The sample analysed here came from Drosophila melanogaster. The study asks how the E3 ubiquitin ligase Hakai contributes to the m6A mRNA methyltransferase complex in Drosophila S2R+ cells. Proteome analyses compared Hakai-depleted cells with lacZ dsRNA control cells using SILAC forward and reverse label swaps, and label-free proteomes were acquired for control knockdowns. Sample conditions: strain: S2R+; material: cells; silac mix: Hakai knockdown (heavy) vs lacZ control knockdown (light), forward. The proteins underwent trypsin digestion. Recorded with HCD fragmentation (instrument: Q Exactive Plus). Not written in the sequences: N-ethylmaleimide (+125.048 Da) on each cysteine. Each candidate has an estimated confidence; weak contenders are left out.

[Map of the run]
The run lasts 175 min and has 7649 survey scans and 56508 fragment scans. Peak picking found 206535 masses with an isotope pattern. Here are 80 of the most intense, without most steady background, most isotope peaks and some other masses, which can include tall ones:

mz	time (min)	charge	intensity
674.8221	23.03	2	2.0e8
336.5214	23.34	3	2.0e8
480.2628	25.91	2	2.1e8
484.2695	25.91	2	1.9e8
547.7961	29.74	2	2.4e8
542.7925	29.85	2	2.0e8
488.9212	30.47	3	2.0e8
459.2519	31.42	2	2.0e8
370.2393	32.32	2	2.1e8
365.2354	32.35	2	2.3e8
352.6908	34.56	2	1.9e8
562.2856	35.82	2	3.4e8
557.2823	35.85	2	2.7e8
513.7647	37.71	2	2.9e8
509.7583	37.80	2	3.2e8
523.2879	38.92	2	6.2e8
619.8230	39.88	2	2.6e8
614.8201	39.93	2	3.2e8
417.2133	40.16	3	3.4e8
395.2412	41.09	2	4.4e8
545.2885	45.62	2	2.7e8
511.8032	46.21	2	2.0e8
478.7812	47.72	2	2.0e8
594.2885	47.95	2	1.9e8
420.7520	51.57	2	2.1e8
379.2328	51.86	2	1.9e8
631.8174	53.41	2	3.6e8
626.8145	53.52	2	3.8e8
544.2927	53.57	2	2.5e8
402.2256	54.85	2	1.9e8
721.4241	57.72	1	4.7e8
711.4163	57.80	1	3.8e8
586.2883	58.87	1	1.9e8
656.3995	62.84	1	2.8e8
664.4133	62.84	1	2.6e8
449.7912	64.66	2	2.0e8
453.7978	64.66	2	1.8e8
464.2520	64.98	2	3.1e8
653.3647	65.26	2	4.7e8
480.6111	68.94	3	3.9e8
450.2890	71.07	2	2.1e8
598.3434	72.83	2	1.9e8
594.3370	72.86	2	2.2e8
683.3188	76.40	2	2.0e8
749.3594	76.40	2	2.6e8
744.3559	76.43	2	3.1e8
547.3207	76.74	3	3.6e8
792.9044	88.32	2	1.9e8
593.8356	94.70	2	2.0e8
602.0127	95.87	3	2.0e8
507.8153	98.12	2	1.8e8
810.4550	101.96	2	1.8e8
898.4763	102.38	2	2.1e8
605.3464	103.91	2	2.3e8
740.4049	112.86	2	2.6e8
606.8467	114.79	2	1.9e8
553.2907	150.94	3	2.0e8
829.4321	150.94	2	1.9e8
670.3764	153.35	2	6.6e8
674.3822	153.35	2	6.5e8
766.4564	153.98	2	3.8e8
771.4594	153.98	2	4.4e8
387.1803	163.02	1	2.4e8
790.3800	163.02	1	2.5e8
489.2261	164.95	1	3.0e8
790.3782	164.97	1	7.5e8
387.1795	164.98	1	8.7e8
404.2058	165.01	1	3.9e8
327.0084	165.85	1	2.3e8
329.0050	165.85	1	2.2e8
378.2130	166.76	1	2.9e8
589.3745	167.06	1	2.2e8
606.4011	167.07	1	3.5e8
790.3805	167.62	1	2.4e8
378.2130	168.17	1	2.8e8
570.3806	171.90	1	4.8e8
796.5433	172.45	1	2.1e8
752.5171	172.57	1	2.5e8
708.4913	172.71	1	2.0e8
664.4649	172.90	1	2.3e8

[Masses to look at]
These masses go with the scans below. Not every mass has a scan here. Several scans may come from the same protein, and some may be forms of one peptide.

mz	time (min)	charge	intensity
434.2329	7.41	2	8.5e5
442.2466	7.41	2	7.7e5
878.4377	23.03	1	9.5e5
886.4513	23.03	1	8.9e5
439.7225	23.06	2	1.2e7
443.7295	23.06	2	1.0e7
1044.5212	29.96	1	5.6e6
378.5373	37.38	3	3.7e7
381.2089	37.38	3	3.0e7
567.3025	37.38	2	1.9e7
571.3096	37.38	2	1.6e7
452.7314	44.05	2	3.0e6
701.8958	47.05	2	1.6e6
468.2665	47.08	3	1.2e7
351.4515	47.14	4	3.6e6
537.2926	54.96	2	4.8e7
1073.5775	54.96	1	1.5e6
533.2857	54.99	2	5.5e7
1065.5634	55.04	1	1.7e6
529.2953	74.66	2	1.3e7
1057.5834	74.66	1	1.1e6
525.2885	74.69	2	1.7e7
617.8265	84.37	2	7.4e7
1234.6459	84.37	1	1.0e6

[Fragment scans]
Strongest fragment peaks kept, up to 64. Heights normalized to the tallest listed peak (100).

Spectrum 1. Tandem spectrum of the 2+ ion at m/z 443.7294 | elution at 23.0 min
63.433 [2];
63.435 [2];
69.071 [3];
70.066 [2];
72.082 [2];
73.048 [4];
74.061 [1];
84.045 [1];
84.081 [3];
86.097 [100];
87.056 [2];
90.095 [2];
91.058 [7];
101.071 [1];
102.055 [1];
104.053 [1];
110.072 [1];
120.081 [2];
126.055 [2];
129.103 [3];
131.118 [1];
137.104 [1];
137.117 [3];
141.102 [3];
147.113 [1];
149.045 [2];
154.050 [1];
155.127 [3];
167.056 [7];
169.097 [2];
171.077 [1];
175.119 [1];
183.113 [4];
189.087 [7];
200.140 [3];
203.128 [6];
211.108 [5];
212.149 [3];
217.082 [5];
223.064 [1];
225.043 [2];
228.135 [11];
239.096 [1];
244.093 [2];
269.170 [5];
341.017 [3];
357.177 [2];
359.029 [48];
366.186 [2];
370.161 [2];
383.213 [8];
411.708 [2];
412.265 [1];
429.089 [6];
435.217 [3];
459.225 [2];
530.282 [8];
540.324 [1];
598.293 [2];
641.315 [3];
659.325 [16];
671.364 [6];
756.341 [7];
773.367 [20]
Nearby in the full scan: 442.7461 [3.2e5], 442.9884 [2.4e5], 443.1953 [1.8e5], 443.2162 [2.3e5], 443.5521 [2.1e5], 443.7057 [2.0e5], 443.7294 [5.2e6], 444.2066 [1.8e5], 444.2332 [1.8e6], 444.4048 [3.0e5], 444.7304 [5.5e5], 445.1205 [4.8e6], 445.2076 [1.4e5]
Best candidate: INEFNGGK[Label:13C(6)15N(2)]
Chance of being right: 0.99
Alternatives: none close
Source protein: Replication protein A 70 kDa DNA-binding subunit (RPA1, Q24492)
Explained peaks: {"imm E-H2O": 84.045, "imm L/I": 86.097, "imm N": 87.056, "imm E": 102.055, "imm F": 120.081, "y1-H2O+": 137.117, "y1+": 155.127, "a2+": 200.140, "b2-NH3+": 211.108, "y2+": 212.149, "b2+": 228.135, "int. NE": 244.093, "y3+": 269.170, "b3+": 357.177, "y4-NH3+": 366.186, "y4+": 383.213, "prec-NH3++": 435.217, "y5+": 530.282, "y6-H2O+": 641.315, "y6+": 659.325, "y7-NH3+": 756.341, "y7+": 773.367}

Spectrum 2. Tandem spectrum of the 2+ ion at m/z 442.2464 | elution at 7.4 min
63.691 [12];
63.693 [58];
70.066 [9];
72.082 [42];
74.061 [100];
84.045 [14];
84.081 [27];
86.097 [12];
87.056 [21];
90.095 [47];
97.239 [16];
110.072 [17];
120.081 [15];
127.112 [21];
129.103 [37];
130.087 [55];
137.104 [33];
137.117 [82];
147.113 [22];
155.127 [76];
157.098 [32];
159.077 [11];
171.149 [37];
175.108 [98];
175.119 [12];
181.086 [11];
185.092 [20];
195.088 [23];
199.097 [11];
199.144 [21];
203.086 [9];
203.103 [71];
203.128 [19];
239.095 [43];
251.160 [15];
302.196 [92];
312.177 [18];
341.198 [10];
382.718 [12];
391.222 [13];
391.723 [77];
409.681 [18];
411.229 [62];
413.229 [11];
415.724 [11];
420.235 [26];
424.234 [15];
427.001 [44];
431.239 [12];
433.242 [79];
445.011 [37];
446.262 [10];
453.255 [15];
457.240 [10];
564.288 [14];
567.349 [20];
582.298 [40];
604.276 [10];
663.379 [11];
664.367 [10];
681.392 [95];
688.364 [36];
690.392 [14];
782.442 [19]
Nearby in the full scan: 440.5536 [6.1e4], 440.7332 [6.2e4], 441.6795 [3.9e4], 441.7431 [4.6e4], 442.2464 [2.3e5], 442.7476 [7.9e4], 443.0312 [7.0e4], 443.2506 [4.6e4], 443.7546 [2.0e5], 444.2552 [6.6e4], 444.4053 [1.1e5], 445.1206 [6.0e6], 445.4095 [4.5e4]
Best candidate: TTNK[Label:13C(6)15N(2)]EFK[Label:13C(6)15N(2)]
Chance of being right: 0.99
Alternatives: none close
Source protein: Replication protein A 70 kDa DNA-binding subunit (RPA1, Q24492)
Explained peaks: {"a1+": 74.061, "imm E-H2O": 84.045, "imm N": 87.056, "imm F": 120.081, "y1-H2O+": 137.117, "y1+": 155.127, "a2+": 175.108, "b2-H2O+": 185.092, "b2+": 203.103, "int. NK[Label:13C(6)15N(2)]": 251.160, "y2+": 302.196, "y5++": 341.198, "y6-H2O++": 382.718, "y6++": 391.723, "y3-H2O+": 413.229, "y3+": 431.239, "prec-H2O++": 433.242, "b4+": 453.255, "b5-H2O+": 564.288, "y4+": 567.349, "b5+": 582.298, "y5-H2O+": 663.379, "y5-NH3+": 664.367, "y5+": 681.392, "y6+": 782.442}

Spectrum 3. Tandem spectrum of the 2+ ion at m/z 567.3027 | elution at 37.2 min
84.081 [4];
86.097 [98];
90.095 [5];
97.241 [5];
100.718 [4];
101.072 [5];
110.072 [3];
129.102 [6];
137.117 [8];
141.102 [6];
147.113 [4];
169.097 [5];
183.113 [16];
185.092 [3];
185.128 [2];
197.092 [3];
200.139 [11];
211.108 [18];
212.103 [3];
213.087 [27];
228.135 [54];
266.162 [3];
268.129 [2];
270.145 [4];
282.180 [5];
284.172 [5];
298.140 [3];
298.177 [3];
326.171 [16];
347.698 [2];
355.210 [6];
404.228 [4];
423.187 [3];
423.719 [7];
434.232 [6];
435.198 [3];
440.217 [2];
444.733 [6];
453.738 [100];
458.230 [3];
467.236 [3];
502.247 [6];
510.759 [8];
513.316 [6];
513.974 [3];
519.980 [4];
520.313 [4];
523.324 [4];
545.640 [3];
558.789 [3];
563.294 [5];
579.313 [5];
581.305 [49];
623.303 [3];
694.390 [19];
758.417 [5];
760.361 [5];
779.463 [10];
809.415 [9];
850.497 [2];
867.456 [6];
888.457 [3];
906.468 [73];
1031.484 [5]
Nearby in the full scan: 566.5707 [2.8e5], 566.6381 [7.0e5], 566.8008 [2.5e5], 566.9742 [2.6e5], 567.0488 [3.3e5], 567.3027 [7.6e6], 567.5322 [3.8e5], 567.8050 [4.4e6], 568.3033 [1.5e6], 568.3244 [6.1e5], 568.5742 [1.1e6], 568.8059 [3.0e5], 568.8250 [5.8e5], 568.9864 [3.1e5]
Best candidate: INPDIPEAHK
Chance of being right: 0.99
Alternatives: none close
Source protein: Replication protein A 70 kDa DNA-binding subunit (RPA1, Q24492)
Explained peaks: {"imm K-NH3": 84.081, "imm L/I": 86.097, "imm H": 110.072, "y1-H2O+": 129.102, "y1+": 147.113, "int. PD-CO": 185.092, "a2+": 200.139, "b2-NH3+": 211.108, "int. NP": 212.103, "int. PD": 213.087, "b2+": 228.135, "y2-H2O+": 266.162, "y2+": 284.172, "int. PEA": 298.140, "int. PDI": 326.171, "y6++": 347.698, "y3+": 355.210, "b4-NH3+": 423.187, "int. PEAH": 435.198, "b4+": 440.217, "y8-H2O++": 444.733, "y8++": 453.738, "y9-NH3++": 502.247, "y9++": 510.759, "prec-NH3++": 558.789, "y5-H2O+": 563.294, "y5+": 581.305, "int. PDIPEA": 623.303, "y6+": 694.390, "y7+": 809.415, "y8-H2O+": 888.457, "y8+": 906.468}

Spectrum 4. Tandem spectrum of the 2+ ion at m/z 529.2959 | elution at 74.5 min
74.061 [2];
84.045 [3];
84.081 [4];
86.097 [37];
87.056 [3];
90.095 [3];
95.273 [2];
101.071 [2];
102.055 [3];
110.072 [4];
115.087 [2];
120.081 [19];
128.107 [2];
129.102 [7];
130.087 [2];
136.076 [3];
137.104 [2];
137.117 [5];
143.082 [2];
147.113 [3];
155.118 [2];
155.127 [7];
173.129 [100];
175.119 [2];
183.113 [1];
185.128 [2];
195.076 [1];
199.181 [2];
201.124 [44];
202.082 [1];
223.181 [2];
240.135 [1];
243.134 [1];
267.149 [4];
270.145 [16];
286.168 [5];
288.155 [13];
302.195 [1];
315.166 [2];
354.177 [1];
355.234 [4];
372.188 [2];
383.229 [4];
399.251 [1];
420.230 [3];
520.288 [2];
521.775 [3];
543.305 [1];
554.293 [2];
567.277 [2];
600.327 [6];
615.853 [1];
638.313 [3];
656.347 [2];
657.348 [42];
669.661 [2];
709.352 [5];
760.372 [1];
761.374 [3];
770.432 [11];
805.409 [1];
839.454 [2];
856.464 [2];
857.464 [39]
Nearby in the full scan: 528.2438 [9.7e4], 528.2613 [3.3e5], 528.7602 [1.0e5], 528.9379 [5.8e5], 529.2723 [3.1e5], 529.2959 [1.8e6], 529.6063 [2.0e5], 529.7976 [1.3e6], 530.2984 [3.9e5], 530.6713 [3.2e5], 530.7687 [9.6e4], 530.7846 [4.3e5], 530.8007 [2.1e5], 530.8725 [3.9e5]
Best candidate: SLSLGGGSIMK[Label:13C(6)15N(2)]
Chance of being right: 0.99
Alternatives: none close
Source protein: Replication protein A 70 kDa DNA-binding subunit (RPA1, Q24492)
Explained peaks: {"imm L/I": 86.097, "y1-H2O+": 137.117, "y1+": 155.127, "a2+": 173.129, "b2-H2O+": 183.113, "b2+": 201.124, "int. GGS": 202.082, "b3-H2O+": 270.145, "y2+": 286.168, "b3+": 288.155, "int. SLGG": 315.166, "b4-H2O+": 383.229, "y3+": 399.251, "y9-H2O++": 420.230, "prec-H2O++": 520.288, "y5+": 543.305, "b7-H2O+": 554.293, "y6+": 600.327, "y7+": 657.348, "y8+": 770.432, "y9-H2O+": 839.454, "y9+": 857.464}

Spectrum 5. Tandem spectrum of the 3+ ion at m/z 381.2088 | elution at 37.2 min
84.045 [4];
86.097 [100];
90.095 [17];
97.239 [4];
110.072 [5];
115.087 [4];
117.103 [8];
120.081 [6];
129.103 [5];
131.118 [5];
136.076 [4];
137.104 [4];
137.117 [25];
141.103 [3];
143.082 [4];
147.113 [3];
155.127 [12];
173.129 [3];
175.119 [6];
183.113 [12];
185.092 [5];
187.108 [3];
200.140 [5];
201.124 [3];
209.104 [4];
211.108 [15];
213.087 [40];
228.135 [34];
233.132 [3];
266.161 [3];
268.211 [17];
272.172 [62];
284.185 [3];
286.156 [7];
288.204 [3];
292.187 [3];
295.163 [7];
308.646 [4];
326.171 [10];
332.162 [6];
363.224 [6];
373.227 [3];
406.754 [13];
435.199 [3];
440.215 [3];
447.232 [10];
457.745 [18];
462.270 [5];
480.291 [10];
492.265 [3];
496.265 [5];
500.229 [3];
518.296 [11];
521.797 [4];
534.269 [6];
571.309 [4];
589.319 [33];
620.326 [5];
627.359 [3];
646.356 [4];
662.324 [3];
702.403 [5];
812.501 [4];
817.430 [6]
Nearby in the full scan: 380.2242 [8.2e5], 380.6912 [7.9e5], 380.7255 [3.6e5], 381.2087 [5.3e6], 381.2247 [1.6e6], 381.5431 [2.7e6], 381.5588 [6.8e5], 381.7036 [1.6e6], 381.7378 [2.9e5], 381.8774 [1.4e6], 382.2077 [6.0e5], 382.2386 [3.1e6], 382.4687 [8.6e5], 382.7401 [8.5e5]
Against scan 3, the neutral mass is about 8.01 Da heavier. Recurring here: scan 3's b2+ and b4+. Moved by the same mass: that scan's y1+ to 155.127, y2+ to 292.187, y3+ to 363.224, y5+ to 589.319, y6+ to 702.403.
Best candidate: INPDIPEAHK[Label:13C(6)15N(2)]
Chance of being right: 0.99
Alternatives: none close
Source protein: Replication protein A 70 kDa DNA-binding subunit (RPA1, Q24492)
Explained peaks: {"imm E-H2O": 84.045, "imm L/I": 86.097, "imm H": 110.072, "y1-H2O+": 137.117, "y1+": 155.127, "int. PD-CO": 185.092, "a2+": 200.140, "int. AH": 209.104, "b2-NH3+": 211.108, "int. PD": 213.087, "b2+": 228.135, "y5-H2O++": 286.156, "y2+": 292.187, "y5++": 295.163, "int. PDI": 326.171, "y3+": 363.224, "int. PEAH": 435.199, "b4+": 440.215, "y8++": 457.745, "y4+": 492.265, "y5-H2O+": 571.309, "y5+": 589.319, "y6+": 702.403, "y7+": 817.430}

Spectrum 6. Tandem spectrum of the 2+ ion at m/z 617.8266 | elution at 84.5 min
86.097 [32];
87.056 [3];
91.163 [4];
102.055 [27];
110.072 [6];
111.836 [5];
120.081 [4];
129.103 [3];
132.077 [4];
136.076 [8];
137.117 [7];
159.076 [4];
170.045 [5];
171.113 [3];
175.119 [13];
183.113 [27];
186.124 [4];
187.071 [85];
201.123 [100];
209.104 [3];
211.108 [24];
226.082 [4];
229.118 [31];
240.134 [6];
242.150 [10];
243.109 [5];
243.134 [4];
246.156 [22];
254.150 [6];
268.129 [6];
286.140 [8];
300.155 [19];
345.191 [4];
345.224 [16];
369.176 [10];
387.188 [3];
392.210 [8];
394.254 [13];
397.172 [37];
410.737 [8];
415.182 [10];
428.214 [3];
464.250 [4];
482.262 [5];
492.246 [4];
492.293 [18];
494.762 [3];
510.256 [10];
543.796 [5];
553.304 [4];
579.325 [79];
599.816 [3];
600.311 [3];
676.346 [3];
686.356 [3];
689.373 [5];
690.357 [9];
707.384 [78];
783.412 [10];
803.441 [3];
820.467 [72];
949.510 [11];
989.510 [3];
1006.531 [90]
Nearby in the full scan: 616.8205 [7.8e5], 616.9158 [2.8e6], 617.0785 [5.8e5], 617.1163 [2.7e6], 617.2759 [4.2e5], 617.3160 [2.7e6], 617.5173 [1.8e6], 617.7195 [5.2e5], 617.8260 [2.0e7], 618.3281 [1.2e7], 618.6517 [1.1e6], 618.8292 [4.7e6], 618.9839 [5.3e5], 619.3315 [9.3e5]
Best candidate: EVGELQSFVAR
Chance of being right: 0.99
Alternatives: none close
Source protein: Replication protein A 70 kDa DNA-binding subunit (RPA1, Q24492)
Explained peaks: {"imm L/I": 86.097, "a1+": 102.055, "imm F": 120.081, "int. GE-CO": 159.076, "int. VA": 171.113, "y1+": 175.119, "int. GE": 187.071, "a2+": 201.123, "b2-H2O+": 211.108, "b2+": 229.118, "int. LQ": 242.150, "int. EL": 243.134, "y2+": 246.156, "b3-H2O+": 268.129, "b3+": 286.140, "int. GEL": 300.155, "y6-H2O++": 345.191, "y3+": 345.224, "a4+": 387.188, "b4-H2O+": 397.172, "y7++": 410.737, "b4+": 415.182, "int. GELQ": 428.214, "y4+": 492.293, "y9-H2O++": 494.762, "b5-H2O+": 510.256, "y10++": 553.304, "y5+": 579.325, "y6-H2O+": 689.373, "y6-NH3+": 690.357, "y6+": 707.384, "y7-NH3+": 803.441, "y7+": 820.467, "y8+": 949.510, "y9+": 1006.531}

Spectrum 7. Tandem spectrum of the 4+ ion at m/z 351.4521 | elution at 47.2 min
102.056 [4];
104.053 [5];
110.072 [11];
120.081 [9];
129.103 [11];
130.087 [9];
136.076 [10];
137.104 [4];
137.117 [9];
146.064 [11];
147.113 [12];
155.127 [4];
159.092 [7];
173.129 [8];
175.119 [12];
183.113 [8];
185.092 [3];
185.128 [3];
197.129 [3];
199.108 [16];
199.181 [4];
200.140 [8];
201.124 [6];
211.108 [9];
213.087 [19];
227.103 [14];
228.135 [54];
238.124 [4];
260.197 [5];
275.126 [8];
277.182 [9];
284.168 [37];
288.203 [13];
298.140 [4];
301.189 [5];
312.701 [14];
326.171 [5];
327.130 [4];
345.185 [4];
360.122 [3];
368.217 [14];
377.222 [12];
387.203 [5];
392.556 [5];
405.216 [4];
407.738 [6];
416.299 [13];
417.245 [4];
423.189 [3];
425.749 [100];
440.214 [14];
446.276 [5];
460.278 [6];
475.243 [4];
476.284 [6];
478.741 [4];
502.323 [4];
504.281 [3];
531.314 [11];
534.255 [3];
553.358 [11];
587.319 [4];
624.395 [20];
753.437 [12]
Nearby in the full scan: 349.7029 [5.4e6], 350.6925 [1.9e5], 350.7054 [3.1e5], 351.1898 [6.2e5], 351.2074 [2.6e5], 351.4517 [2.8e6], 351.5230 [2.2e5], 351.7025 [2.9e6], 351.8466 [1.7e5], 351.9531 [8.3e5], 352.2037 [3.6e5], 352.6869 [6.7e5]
Compared with scan 3, this peptide measures about 269.19 Da heavier. Shared peaks include that scan's b2+ and b4+. Shifted by that mass: scan 3's y1+ to 416.299 (y3+ here), y2+ to 553.358 (y4+ here), y3+ to 624.395 (y5+ here).
Best candidate: INPDIPEAHKLR
Chance of being right: 0.99
Alternatives: none close
Source protein: Replication protein A 70 kDa DNA-binding subunit (RPA1, Q24492)
Explained peaks: {"imm E": 102.056, "imm H": 110.072, "y1+": 175.119, "int. PD-CO": 185.092, "int. PE-CO": 199.108, "a2+": 200.140, "b2-NH3+": 211.108, "int. PD": 213.087, "int. PE": 227.103, "b2+": 228.135, "y4++": 277.182, "y7+++": 284.168, "y2+": 288.203, "int. PEA": 298.140, "y5++": 312.701, "int. PDI": 326.171, "int. NPD": 327.130, "y6-H2O++": 368.217, "y6++": 377.222, "y10+++": 392.556, "y3+": 416.299, "b4-NH3+": 423.189, "y7++": 425.749, "b4+": 440.214, "y4+": 553.358, "y5+": 624.395, "y6+": 753.437}

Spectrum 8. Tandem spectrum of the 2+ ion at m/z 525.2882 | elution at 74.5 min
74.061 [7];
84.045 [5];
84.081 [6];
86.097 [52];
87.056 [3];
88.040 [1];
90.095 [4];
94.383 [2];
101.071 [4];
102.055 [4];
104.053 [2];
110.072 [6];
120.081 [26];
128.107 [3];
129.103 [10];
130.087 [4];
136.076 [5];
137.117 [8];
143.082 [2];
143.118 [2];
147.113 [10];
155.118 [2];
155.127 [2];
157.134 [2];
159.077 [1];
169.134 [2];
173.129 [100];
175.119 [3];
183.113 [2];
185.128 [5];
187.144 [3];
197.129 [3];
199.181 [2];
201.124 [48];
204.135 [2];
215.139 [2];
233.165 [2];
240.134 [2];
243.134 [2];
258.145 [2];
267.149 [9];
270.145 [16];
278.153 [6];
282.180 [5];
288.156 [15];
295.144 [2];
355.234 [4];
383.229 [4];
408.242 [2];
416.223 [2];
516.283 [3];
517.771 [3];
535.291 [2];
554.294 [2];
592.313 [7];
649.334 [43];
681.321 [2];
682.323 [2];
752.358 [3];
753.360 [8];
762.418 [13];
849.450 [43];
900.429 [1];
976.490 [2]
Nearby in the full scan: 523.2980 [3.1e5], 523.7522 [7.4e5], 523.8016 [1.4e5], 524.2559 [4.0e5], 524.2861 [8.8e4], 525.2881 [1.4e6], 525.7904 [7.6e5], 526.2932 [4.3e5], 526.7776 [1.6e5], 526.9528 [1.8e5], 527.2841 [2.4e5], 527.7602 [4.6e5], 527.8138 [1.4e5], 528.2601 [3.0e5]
Against scan 4, this peptide measures about 8.02 Da lighter. The peaks in common include that scan's b2+ and b3+. Shifted by that mass: that scan's y1+ to 147.113, y2+ to 278.153, y5+ to 535.291, y6+ to 592.313, y7+ to 649.334.
Best candidate: SLSLGGGSIMK
Chance of being right: 0.99
Alternatives: none close
Source protein: Replication protein A 70 kDa DNA-binding subunit (RPA1, Q24492)
Explained peaks: {"imm K-NH3": 84.081, "imm L/I": 86.097, "imm M": 104.053, "y1-H2O+": 129.103, "y1-NH3+": 130.087, "y1+": 147.113, "a2+": 173.129, "b2-H2O+": 183.113, "b2+": 201.124, "int. SLG-H2O": 240.134, "int. SLG": 258.145, "b3-H2O+": 270.145, "y2+": 278.153, "b3+": 288.156, "b4-H2O+": 383.229, "y9-H2O++": 416.223, "prec-H2O++": 516.283, "y5+": 535.291, "b7-H2O+": 554.294, "y6+": 592.313, "y7+": 649.334, "y8+": 762.418, "y9+": 849.450}

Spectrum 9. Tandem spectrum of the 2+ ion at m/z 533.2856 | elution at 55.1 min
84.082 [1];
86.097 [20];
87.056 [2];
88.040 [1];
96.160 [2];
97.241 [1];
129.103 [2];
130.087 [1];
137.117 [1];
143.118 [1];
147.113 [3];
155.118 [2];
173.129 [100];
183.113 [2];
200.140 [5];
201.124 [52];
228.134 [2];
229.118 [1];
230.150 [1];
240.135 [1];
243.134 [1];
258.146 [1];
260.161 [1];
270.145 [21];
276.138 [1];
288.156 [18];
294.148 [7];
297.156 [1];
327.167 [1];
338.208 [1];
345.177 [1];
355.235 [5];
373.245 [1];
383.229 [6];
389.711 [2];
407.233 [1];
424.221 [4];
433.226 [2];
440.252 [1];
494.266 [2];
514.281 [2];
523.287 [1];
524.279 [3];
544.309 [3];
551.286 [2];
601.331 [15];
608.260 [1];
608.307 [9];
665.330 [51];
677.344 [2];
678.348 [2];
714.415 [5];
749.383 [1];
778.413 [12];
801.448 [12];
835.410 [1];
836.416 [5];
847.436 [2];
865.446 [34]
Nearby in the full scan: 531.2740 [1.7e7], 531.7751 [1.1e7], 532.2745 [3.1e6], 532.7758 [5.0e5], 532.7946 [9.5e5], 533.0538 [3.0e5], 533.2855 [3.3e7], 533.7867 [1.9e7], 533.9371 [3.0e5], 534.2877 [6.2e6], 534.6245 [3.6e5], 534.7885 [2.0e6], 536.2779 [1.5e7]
Against scan 8, this peptide measures about 15.99 Da heavier. Shared peaks include that scan's b2+, b3+ and y1+. Moved by the same mass: that scan's y2+ to 294.148, y5+ to 551.286, y6+ to 608.307, y7+ to 665.330, y8+ to 778.413.
Best candidate: SLSLGGGSIM[Oxidation]K
Chance of being right: 0.99
Alternatives: none close
Source protein: Replication protein A 70 kDa DNA-binding subunit (RPA1, Q24492)
Explained peaks: {"imm K-NH3": 84.082, "imm L/I": 86.097, "y1-H2O+": 129.103, "y1-NH3+": 130.087, "y1+": 147.113, "a2+": 173.129, "b2-H2O+": 183.113, "b2+": 201.124, "int. LGG": 228.134, "y2-CH4SO+": 230.150, "int. SLG-H2O": 240.135, "int. SLG": 258.146, "a3+": 260.161, "b3-H2O+": 270.145, "y2-H2O+": 276.138, "b3+": 288.156, "y2+": 294.148, "b4-H2O+": 383.229, "y8++": 389.711, "y3+": 407.233, "y9-H2O++": 424.221, "y9++": 433.226, "b5-H2O+": 440.252, "y4+": 494.266, "prec-H2O++": 524.279, "y6-CH4SO+": 544.309, "y5+": 551.286, "y7-CH4SO+": 601.331, "y6+": 608.307, "y7+": 665.330, "y8-CH4SO+": 714.415, "y8+": 778.413, "y9-CH4SO+": 801.448, "y9-H2O+": 847.436, "y9+": 865.446}

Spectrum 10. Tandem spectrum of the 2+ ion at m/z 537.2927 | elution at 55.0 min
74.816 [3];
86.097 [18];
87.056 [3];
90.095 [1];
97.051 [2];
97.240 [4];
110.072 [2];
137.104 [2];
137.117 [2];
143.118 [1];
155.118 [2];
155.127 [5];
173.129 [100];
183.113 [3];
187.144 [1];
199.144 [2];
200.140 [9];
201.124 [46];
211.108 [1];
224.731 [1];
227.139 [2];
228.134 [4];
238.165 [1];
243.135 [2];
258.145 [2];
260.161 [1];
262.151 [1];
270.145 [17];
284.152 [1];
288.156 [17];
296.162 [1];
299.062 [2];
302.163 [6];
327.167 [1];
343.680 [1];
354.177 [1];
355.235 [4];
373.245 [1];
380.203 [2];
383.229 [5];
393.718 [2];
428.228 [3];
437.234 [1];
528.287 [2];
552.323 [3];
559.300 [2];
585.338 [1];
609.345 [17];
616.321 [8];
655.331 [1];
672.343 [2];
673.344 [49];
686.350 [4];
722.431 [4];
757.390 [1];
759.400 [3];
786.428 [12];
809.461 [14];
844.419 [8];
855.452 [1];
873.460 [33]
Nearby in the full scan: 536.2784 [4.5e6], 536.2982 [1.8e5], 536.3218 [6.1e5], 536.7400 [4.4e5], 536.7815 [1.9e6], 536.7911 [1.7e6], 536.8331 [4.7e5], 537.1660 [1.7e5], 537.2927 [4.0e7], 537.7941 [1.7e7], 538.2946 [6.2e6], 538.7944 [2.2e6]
Compared with scan 9, the neutral mass is about 8.01 Da heavier. Recurring here: that scan's b2+ and b3+. Moved by the same mass: scan 9's y1+ to 155.127, y2+ to 302.163, y5+ to 559.300, y6+ to 616.321, y7+ to 673.344.
Best candidate: SLSLGGGSIM[Oxidation]K[Label:13C(6)15N(2)]
Chance of being right: 0.99
Alternatives: none close
Source protein: Replication protein A 70 kDa DNA-binding subunit (RPA1, Q24492)
Explained peaks: {"imm L/I": 86.097, "y1-H2O+": 137.117, "y1+": 155.127, "a2+": 173.129, "b2-H2O+": 183.113, "b2+": 201.124, "int. LGG": 228.134, "y2-CH4SO+": 238.165, "int. SLG": 258.145, "a3+": 260.161, "b3-H2O+": 270.145, "y2-H2O+": 284.152, "b3+": 288.156, "y2+": 302.163, "b4-H2O+": 383.229, "y8++": 393.718, "y9-H2O++": 428.228, "y9++": 437.234, "prec-H2O++": 528.287, "y6-CH4SO+": 552.323, "y5+": 559.300, "y7-CH4SO+": 609.345, "y6+": 616.321, "y7-H2O+": 655.331, "y7+": 673.344, "y8-CH4SO+": 722.431, "y8+": 786.428, "y9-CH4SO+": 809.461, "y9-H2O+": 855.452, "y9+": 873.460}

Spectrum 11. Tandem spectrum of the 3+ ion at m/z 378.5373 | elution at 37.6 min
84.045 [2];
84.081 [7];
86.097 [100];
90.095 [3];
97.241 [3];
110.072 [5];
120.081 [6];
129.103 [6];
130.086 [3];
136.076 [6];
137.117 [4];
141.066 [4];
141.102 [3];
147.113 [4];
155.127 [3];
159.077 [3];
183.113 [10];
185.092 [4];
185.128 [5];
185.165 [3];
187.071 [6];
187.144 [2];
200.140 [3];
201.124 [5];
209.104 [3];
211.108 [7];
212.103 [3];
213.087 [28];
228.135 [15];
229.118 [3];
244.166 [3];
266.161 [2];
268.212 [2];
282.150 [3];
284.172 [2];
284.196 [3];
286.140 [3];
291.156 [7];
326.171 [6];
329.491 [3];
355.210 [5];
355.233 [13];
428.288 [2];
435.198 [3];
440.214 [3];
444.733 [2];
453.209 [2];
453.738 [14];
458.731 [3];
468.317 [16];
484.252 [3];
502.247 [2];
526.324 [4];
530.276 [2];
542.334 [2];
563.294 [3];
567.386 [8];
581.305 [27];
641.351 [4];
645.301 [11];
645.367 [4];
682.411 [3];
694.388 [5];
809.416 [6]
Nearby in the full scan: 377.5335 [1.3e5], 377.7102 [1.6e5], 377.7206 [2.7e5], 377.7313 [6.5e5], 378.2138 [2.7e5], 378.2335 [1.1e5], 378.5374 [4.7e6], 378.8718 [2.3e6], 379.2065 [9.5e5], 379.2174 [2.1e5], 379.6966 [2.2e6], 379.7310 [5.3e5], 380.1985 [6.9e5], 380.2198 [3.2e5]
Same neutral mass as scan 3, at another charge and at about the same time. Shared peaks include that scan's b4+, y1+, y2+, y3+, y5+, y6+, y7+ and y8++.
Best candidate: INPDIPEAHK
Chance of being right: 0.99
Alternatives: none close
Source protein: Replication protein A 70 kDa DNA-binding subunit (RPA1, Q24492)
Explained peaks: {"imm E-H2O": 84.045, "imm K-NH3": 84.081, "imm L/I": 86.097, "imm H": 110.072, "y1-H2O+": 129.103, "y1-NH3+": 130.086, "y1+": 147.113, "int. PD-CO": 185.092, "a2+": 200.140, "int. DI-CO": 201.124, "int. AH": 209.104, "b2-NH3+": 211.108, "int. NP": 212.103, "int. PD": 213.087, "b2+": 228.135, "int. DI": 229.118, "y2-H2O+": 266.161, "y5-H2O++": 282.150, "y2+": 284.172, "y5++": 291.156, "int. PDI": 326.171, "y3+": 355.210, "int. PEAH": 435.198, "b4+": 440.214, "y8-H2O++": 444.733, "y8++": 453.738, "y4+": 484.252, "y9-NH3++": 502.247, "y5-H2O+": 563.294, "y5+": 581.305, "y6+": 694.388, "y7+": 809.416}

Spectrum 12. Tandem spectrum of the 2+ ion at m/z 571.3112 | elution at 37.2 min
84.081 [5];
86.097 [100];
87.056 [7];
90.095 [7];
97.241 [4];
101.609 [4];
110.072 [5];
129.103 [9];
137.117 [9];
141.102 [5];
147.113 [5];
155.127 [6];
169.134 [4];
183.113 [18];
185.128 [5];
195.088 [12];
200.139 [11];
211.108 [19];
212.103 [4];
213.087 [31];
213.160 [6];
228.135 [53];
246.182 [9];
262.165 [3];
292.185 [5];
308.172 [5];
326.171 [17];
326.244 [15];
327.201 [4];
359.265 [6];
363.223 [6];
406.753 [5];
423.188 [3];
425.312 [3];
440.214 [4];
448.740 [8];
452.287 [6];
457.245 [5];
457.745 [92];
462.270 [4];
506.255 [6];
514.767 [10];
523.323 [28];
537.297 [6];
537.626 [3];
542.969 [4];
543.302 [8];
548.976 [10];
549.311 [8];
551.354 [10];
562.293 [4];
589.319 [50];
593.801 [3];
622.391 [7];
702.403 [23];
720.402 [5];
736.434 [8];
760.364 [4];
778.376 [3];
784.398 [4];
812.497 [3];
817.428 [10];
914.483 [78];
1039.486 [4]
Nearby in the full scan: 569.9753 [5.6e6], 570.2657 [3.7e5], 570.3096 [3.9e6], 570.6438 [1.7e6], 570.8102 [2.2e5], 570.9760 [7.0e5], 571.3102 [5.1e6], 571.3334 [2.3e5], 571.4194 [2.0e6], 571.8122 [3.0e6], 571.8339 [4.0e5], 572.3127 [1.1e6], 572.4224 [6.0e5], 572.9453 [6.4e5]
The same neutral mass as scan 5, at another charge and at about the same time. Recurring here: that scan's b4+, y1+, y2+, y3+, y5+, y6+, y7+ and y8++.
Best candidate: INPDIPEAHK[Label:13C(6)15N(2)]
Chance of being right: 0.99
Alternatives: none close
Source protein: Replication protein A 70 kDa DNA-binding subunit (RPA1, Q24492)
Explained peaks: {"imm L/I": 86.097, "imm N": 87.056, "imm H": 110.072, "y1-H2O+": 137.117, "y1+": 155.127, "a2+": 200.139, "b2-NH3+": 211.108, "int. NP": 212.103, "int. PD": 213.087, "b2+": 228.135, "y2+": 292.185, "int. PDI": 326.171, "y3+": 363.223, "b4-NH3+": 423.188, "b4+": 440.214, "y8-H2O++": 448.740, "y8++": 457.745, "y9-NH3++": 506.255, "y9++": 514.767, "y5+": 589.319, "y6+": 702.403, "y7+": 817.428, "y8+": 914.483}

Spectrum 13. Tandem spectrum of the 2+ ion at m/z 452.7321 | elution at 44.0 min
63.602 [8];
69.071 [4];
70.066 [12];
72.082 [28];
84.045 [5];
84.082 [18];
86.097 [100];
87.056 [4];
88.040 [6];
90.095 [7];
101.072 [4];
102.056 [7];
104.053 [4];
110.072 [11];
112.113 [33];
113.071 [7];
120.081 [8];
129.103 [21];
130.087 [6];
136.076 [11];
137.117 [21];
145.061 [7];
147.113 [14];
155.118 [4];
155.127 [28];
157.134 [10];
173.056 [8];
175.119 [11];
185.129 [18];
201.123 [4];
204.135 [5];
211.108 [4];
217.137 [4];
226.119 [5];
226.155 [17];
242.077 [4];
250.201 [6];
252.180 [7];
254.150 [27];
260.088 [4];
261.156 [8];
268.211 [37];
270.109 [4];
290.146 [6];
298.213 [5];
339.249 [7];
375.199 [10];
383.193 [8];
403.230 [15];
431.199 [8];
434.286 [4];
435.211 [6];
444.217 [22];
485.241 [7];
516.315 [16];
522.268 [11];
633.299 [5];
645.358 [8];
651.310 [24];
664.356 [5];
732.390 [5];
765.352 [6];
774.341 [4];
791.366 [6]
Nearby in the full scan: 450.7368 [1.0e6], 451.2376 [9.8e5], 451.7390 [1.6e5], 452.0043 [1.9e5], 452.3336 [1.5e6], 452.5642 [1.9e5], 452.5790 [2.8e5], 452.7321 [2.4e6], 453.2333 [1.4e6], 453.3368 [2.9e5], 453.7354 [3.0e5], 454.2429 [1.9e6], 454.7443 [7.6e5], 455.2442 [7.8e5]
Best candidate: [Delta:H(2)C(2)]-INEFNGGK
Chance of being right: 0.75
Alternatives: none close
Source protein: Replication protein A 70 kDa DNA-binding subunit (RPA1, Q24492), if the peptide is right
Explained peaks: {"imm E-H2O": 84.045, "imm K-NH3": 84.082, "imm L/I": 86.097, "imm N": 87.056, "imm E": 102.056, "a1+": 112.113, "imm F": 120.081, "y1-H2O+": 129.103, "y1-NH3+": 130.087, "y1+": 147.113, "y2+": 204.135, "a2+": 226.155, "b2+": 254.150, "y3+": 261.156, "y4+": 375.199, "b3+": 383.193, "prec-NH3++": 444.217, "y5+": 522.268, "y6-H2O+": 633.299, "y6+": 651.310, "y7+": 765.352}

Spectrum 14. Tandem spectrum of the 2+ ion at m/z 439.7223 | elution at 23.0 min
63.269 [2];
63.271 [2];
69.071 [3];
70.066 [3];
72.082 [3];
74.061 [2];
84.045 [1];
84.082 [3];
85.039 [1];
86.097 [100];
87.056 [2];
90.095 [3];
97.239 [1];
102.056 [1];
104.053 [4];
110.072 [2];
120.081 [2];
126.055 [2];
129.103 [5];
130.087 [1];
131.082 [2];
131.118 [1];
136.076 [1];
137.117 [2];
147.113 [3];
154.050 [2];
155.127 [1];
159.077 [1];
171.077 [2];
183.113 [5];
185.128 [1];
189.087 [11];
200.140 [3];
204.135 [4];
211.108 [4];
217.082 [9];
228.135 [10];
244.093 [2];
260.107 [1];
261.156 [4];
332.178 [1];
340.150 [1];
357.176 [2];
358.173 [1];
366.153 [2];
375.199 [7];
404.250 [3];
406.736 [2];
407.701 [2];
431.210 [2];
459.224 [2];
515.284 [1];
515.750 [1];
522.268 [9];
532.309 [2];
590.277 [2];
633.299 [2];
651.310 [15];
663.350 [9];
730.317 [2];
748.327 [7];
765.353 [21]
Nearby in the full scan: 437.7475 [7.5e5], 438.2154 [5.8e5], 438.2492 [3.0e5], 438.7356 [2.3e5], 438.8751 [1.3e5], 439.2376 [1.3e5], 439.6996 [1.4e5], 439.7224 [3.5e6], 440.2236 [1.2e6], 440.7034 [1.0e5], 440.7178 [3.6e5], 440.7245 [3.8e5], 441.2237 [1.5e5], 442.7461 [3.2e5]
Against scan 1, this peptide measures about 8.01 Da lighter. The peaks in common include scan 1's b2+ and b3+. Moved by the same mass: scan 1's y1+ to 147.113, y2+ to 204.135, y3+ to 261.156, y4+ to 375.199, y5+ to 522.268.
Best candidate: INEFNGGK
Chance of being right: 0.99
Alternatives: none close
Source protein: Replication protein A 70 kDa DNA-binding subunit (RPA1, Q24492)
Explained peaks: {"imm E-H2O": 84.045, "imm K-NH3": 84.082, "imm L/I": 86.097, "imm N": 87.056, "imm E": 102.056, "imm F": 120.081, "y1-H2O+": 129.103, "y1-NH3+": 130.087, "y1+": 147.113, "a2+": 200.140, "y2+": 204.135, "b2-NH3+": 211.108, "b2+": 228.135, "int. NE": 244.093, "y3+": 261.156, "b3-NH3+": 340.150, "b3+": 357.176, "y4-NH3+": 358.173, "y4+": 375.199, "prec-NH3++": 431.210, "y5+": 522.268, "y6-H2O+": 633.299, "y6+": 651.310, "y7-NH3+": 748.327, "y7+": 765.353}

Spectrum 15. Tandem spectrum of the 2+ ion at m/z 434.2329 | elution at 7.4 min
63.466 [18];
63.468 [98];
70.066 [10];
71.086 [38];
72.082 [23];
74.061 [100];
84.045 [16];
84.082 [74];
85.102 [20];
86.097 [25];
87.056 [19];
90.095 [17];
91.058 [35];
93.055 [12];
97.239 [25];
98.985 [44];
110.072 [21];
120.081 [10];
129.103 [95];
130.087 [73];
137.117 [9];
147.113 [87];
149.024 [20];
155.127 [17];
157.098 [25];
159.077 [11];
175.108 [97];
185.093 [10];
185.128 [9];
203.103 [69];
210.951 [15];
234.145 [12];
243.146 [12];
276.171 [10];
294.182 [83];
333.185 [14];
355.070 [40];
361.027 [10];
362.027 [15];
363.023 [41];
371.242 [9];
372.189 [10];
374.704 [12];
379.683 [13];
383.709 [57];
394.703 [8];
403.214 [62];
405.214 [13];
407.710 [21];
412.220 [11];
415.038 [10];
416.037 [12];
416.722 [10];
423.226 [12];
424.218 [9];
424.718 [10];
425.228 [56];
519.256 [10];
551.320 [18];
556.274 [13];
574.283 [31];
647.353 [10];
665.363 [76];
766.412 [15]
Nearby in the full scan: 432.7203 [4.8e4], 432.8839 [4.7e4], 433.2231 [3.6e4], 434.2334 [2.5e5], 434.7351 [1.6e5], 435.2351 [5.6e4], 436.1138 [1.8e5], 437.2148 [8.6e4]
Compared with scan 2, this peptide measures about 16.03 Da lighter. Shared peaks include that scan's b2+. Moved by the same mass, divided by the ion's charge: that scan's y4+ to 551.320, y5+ to 665.363, y5++ to 333.185, y6+ to 766.412, y6++ to 383.709.
Best candidate: TTNKEFK
Chance of being right: 0.99
Alternatives: none close
Source protein: Replication protein A 70 kDa DNA-binding subunit (RPA1, Q24492)
Explained peaks: {"a1+": 74.061, "imm E-H2O": 84.045, "imm K-NH3": 84.082, "imm N": 87.056, "imm F": 120.081, "y1-H2O+": 129.103, "y1-NH3+": 130.087, "y1+": 147.113, "a2+": 175.108, "b2-H2O+": 185.093, "b2+": 203.103, "int. NK": 243.146, "y2-H2O+": 276.171, "y2+": 294.182, "y5++": 333.185, "int. NKE": 372.189, "y6-H2O++": 374.704, "y6++": 383.709, "y3-H2O+": 405.214, "y3+": 423.226, "prec-H2O++": 425.228, "int. NKEF": 519.256, "y4+": 551.320, "b5-H2O+": 556.274, "b5+": 574.283, "y5-H2O+": 647.353, "y5+": 665.363, "y6+": 766.412}

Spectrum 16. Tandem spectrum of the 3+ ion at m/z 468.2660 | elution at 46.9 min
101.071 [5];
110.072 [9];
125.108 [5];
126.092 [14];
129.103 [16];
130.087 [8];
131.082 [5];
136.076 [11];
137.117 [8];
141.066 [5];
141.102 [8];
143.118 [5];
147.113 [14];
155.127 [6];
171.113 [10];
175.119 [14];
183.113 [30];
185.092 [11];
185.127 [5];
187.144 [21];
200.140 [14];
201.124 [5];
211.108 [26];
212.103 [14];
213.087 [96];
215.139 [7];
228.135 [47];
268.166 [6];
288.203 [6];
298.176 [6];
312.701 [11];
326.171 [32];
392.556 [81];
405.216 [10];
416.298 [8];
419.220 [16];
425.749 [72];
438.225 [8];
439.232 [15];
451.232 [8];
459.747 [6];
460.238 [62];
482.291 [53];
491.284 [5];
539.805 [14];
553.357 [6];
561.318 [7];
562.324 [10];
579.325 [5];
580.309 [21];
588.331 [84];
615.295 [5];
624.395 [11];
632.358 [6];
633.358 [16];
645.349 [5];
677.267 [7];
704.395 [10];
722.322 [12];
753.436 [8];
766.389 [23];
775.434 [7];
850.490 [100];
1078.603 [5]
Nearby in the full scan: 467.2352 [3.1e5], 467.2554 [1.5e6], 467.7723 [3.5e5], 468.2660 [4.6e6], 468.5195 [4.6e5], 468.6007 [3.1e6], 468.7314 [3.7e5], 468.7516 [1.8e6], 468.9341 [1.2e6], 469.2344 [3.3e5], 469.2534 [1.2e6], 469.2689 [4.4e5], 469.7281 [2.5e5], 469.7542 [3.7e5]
The same neutral mass as scan 7, at another charge and at about the same time. Recurring here: scan 7's y2+, y3+, y4+, y5+, y5++, y6+, y7++ and y10+++.
Best candidate: INPDIPEAHKLR
Chance of being right: 0.99
Alternatives: none close
Source protein: Replication protein A 70 kDa DNA-binding subunit (RPA1, Q24492)
Explained peaks: {"imm H": 110.072, "y1+": 175.119, "int. PD-CO": 185.092, "a2+": 200.140, "b2-NH3+": 211.108, "int. NP": 212.103, "int. PD": 213.087, "b2+": 228.135, "y2+": 288.203, "y5++": 312.701, "int. PDI": 326.171, "y10+++": 392.556, "y3+": 416.298, "y7++": 425.749, "y8++": 482.291, "y9++": 539.805, "y4+": 553.357, "y10-H2O++": 579.325, "y10++": 588.331, "y5+": 624.395, "y11++": 645.349, "y6+": 753.436, "y7+": 850.490, "y9+": 1078.603}

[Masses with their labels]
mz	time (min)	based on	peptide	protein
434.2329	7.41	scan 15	TTNKEFK	RPA1
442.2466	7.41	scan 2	TTNK[Label:13C(6)15N(2)]EFK[Label:13C(6)15N(2)]	RPA1
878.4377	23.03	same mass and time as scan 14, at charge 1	INEFNGGK	RPA1
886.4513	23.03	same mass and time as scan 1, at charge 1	INEFNGGK[Label:13C(6)15N(2)]	RPA1
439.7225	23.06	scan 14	INEFNGGK	RPA1
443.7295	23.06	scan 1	INEFNGGK[Label:13C(6)15N(2)]	RPA1
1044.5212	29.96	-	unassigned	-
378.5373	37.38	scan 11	INPDIPEAHK	RPA1
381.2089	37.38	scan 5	INPDIPEAHK[Label:13C(6)15N(2)]	RPA1
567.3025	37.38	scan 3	INPDIPEAHK	RPA1
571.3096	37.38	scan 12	INPDIPEAHK[Label:13C(6)15N(2)]	RPA1
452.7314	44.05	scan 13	[Delta:H(2)C(2)]-INEFNGGK (uncertain)	RPA1, if the peptide is right
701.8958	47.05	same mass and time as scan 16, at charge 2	INPDIPEAHKLR	RPA1
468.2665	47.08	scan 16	INPDIPEAHKLR	RPA1
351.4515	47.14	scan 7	INPDIPEAHKLR	RPA1
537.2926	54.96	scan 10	SLSLGGGSIM[Oxidation]K[Label:13C(6)15N(2)]	RPA1
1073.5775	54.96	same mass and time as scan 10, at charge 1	SLSLGGGSIM[Oxidation]K[Label:13C(6)15N(2)]	RPA1
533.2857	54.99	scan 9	SLSLGGGSIM[Oxidation]K	RPA1
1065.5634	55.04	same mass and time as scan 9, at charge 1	SLSLGGGSIM[Oxidation]K	RPA1
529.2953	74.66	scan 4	SLSLGGGSIMK[Label:13C(6)15N(2)]	RPA1
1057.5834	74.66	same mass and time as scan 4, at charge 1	SLSLGGGSIMK[Label:13C(6)15N(2)]	RPA1
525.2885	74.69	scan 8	SLSLGGGSIMK	RPA1
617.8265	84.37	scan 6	EVGELQSFVAR	RPA1
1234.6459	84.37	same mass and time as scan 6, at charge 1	EVGELQSFVAR	RPA1

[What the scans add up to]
- Scans 1, 2, 3, 4, 5, 6, 7, 8, 9, 10, 11, 12, 14, 15 and 16: 6 peptides of Replication protein A 70 kDa DNA-binding subunit (RPA1, Q24492). These scans cover residues 309-326 and 367-397 of its 603 residues. Scan 13 may belong here too.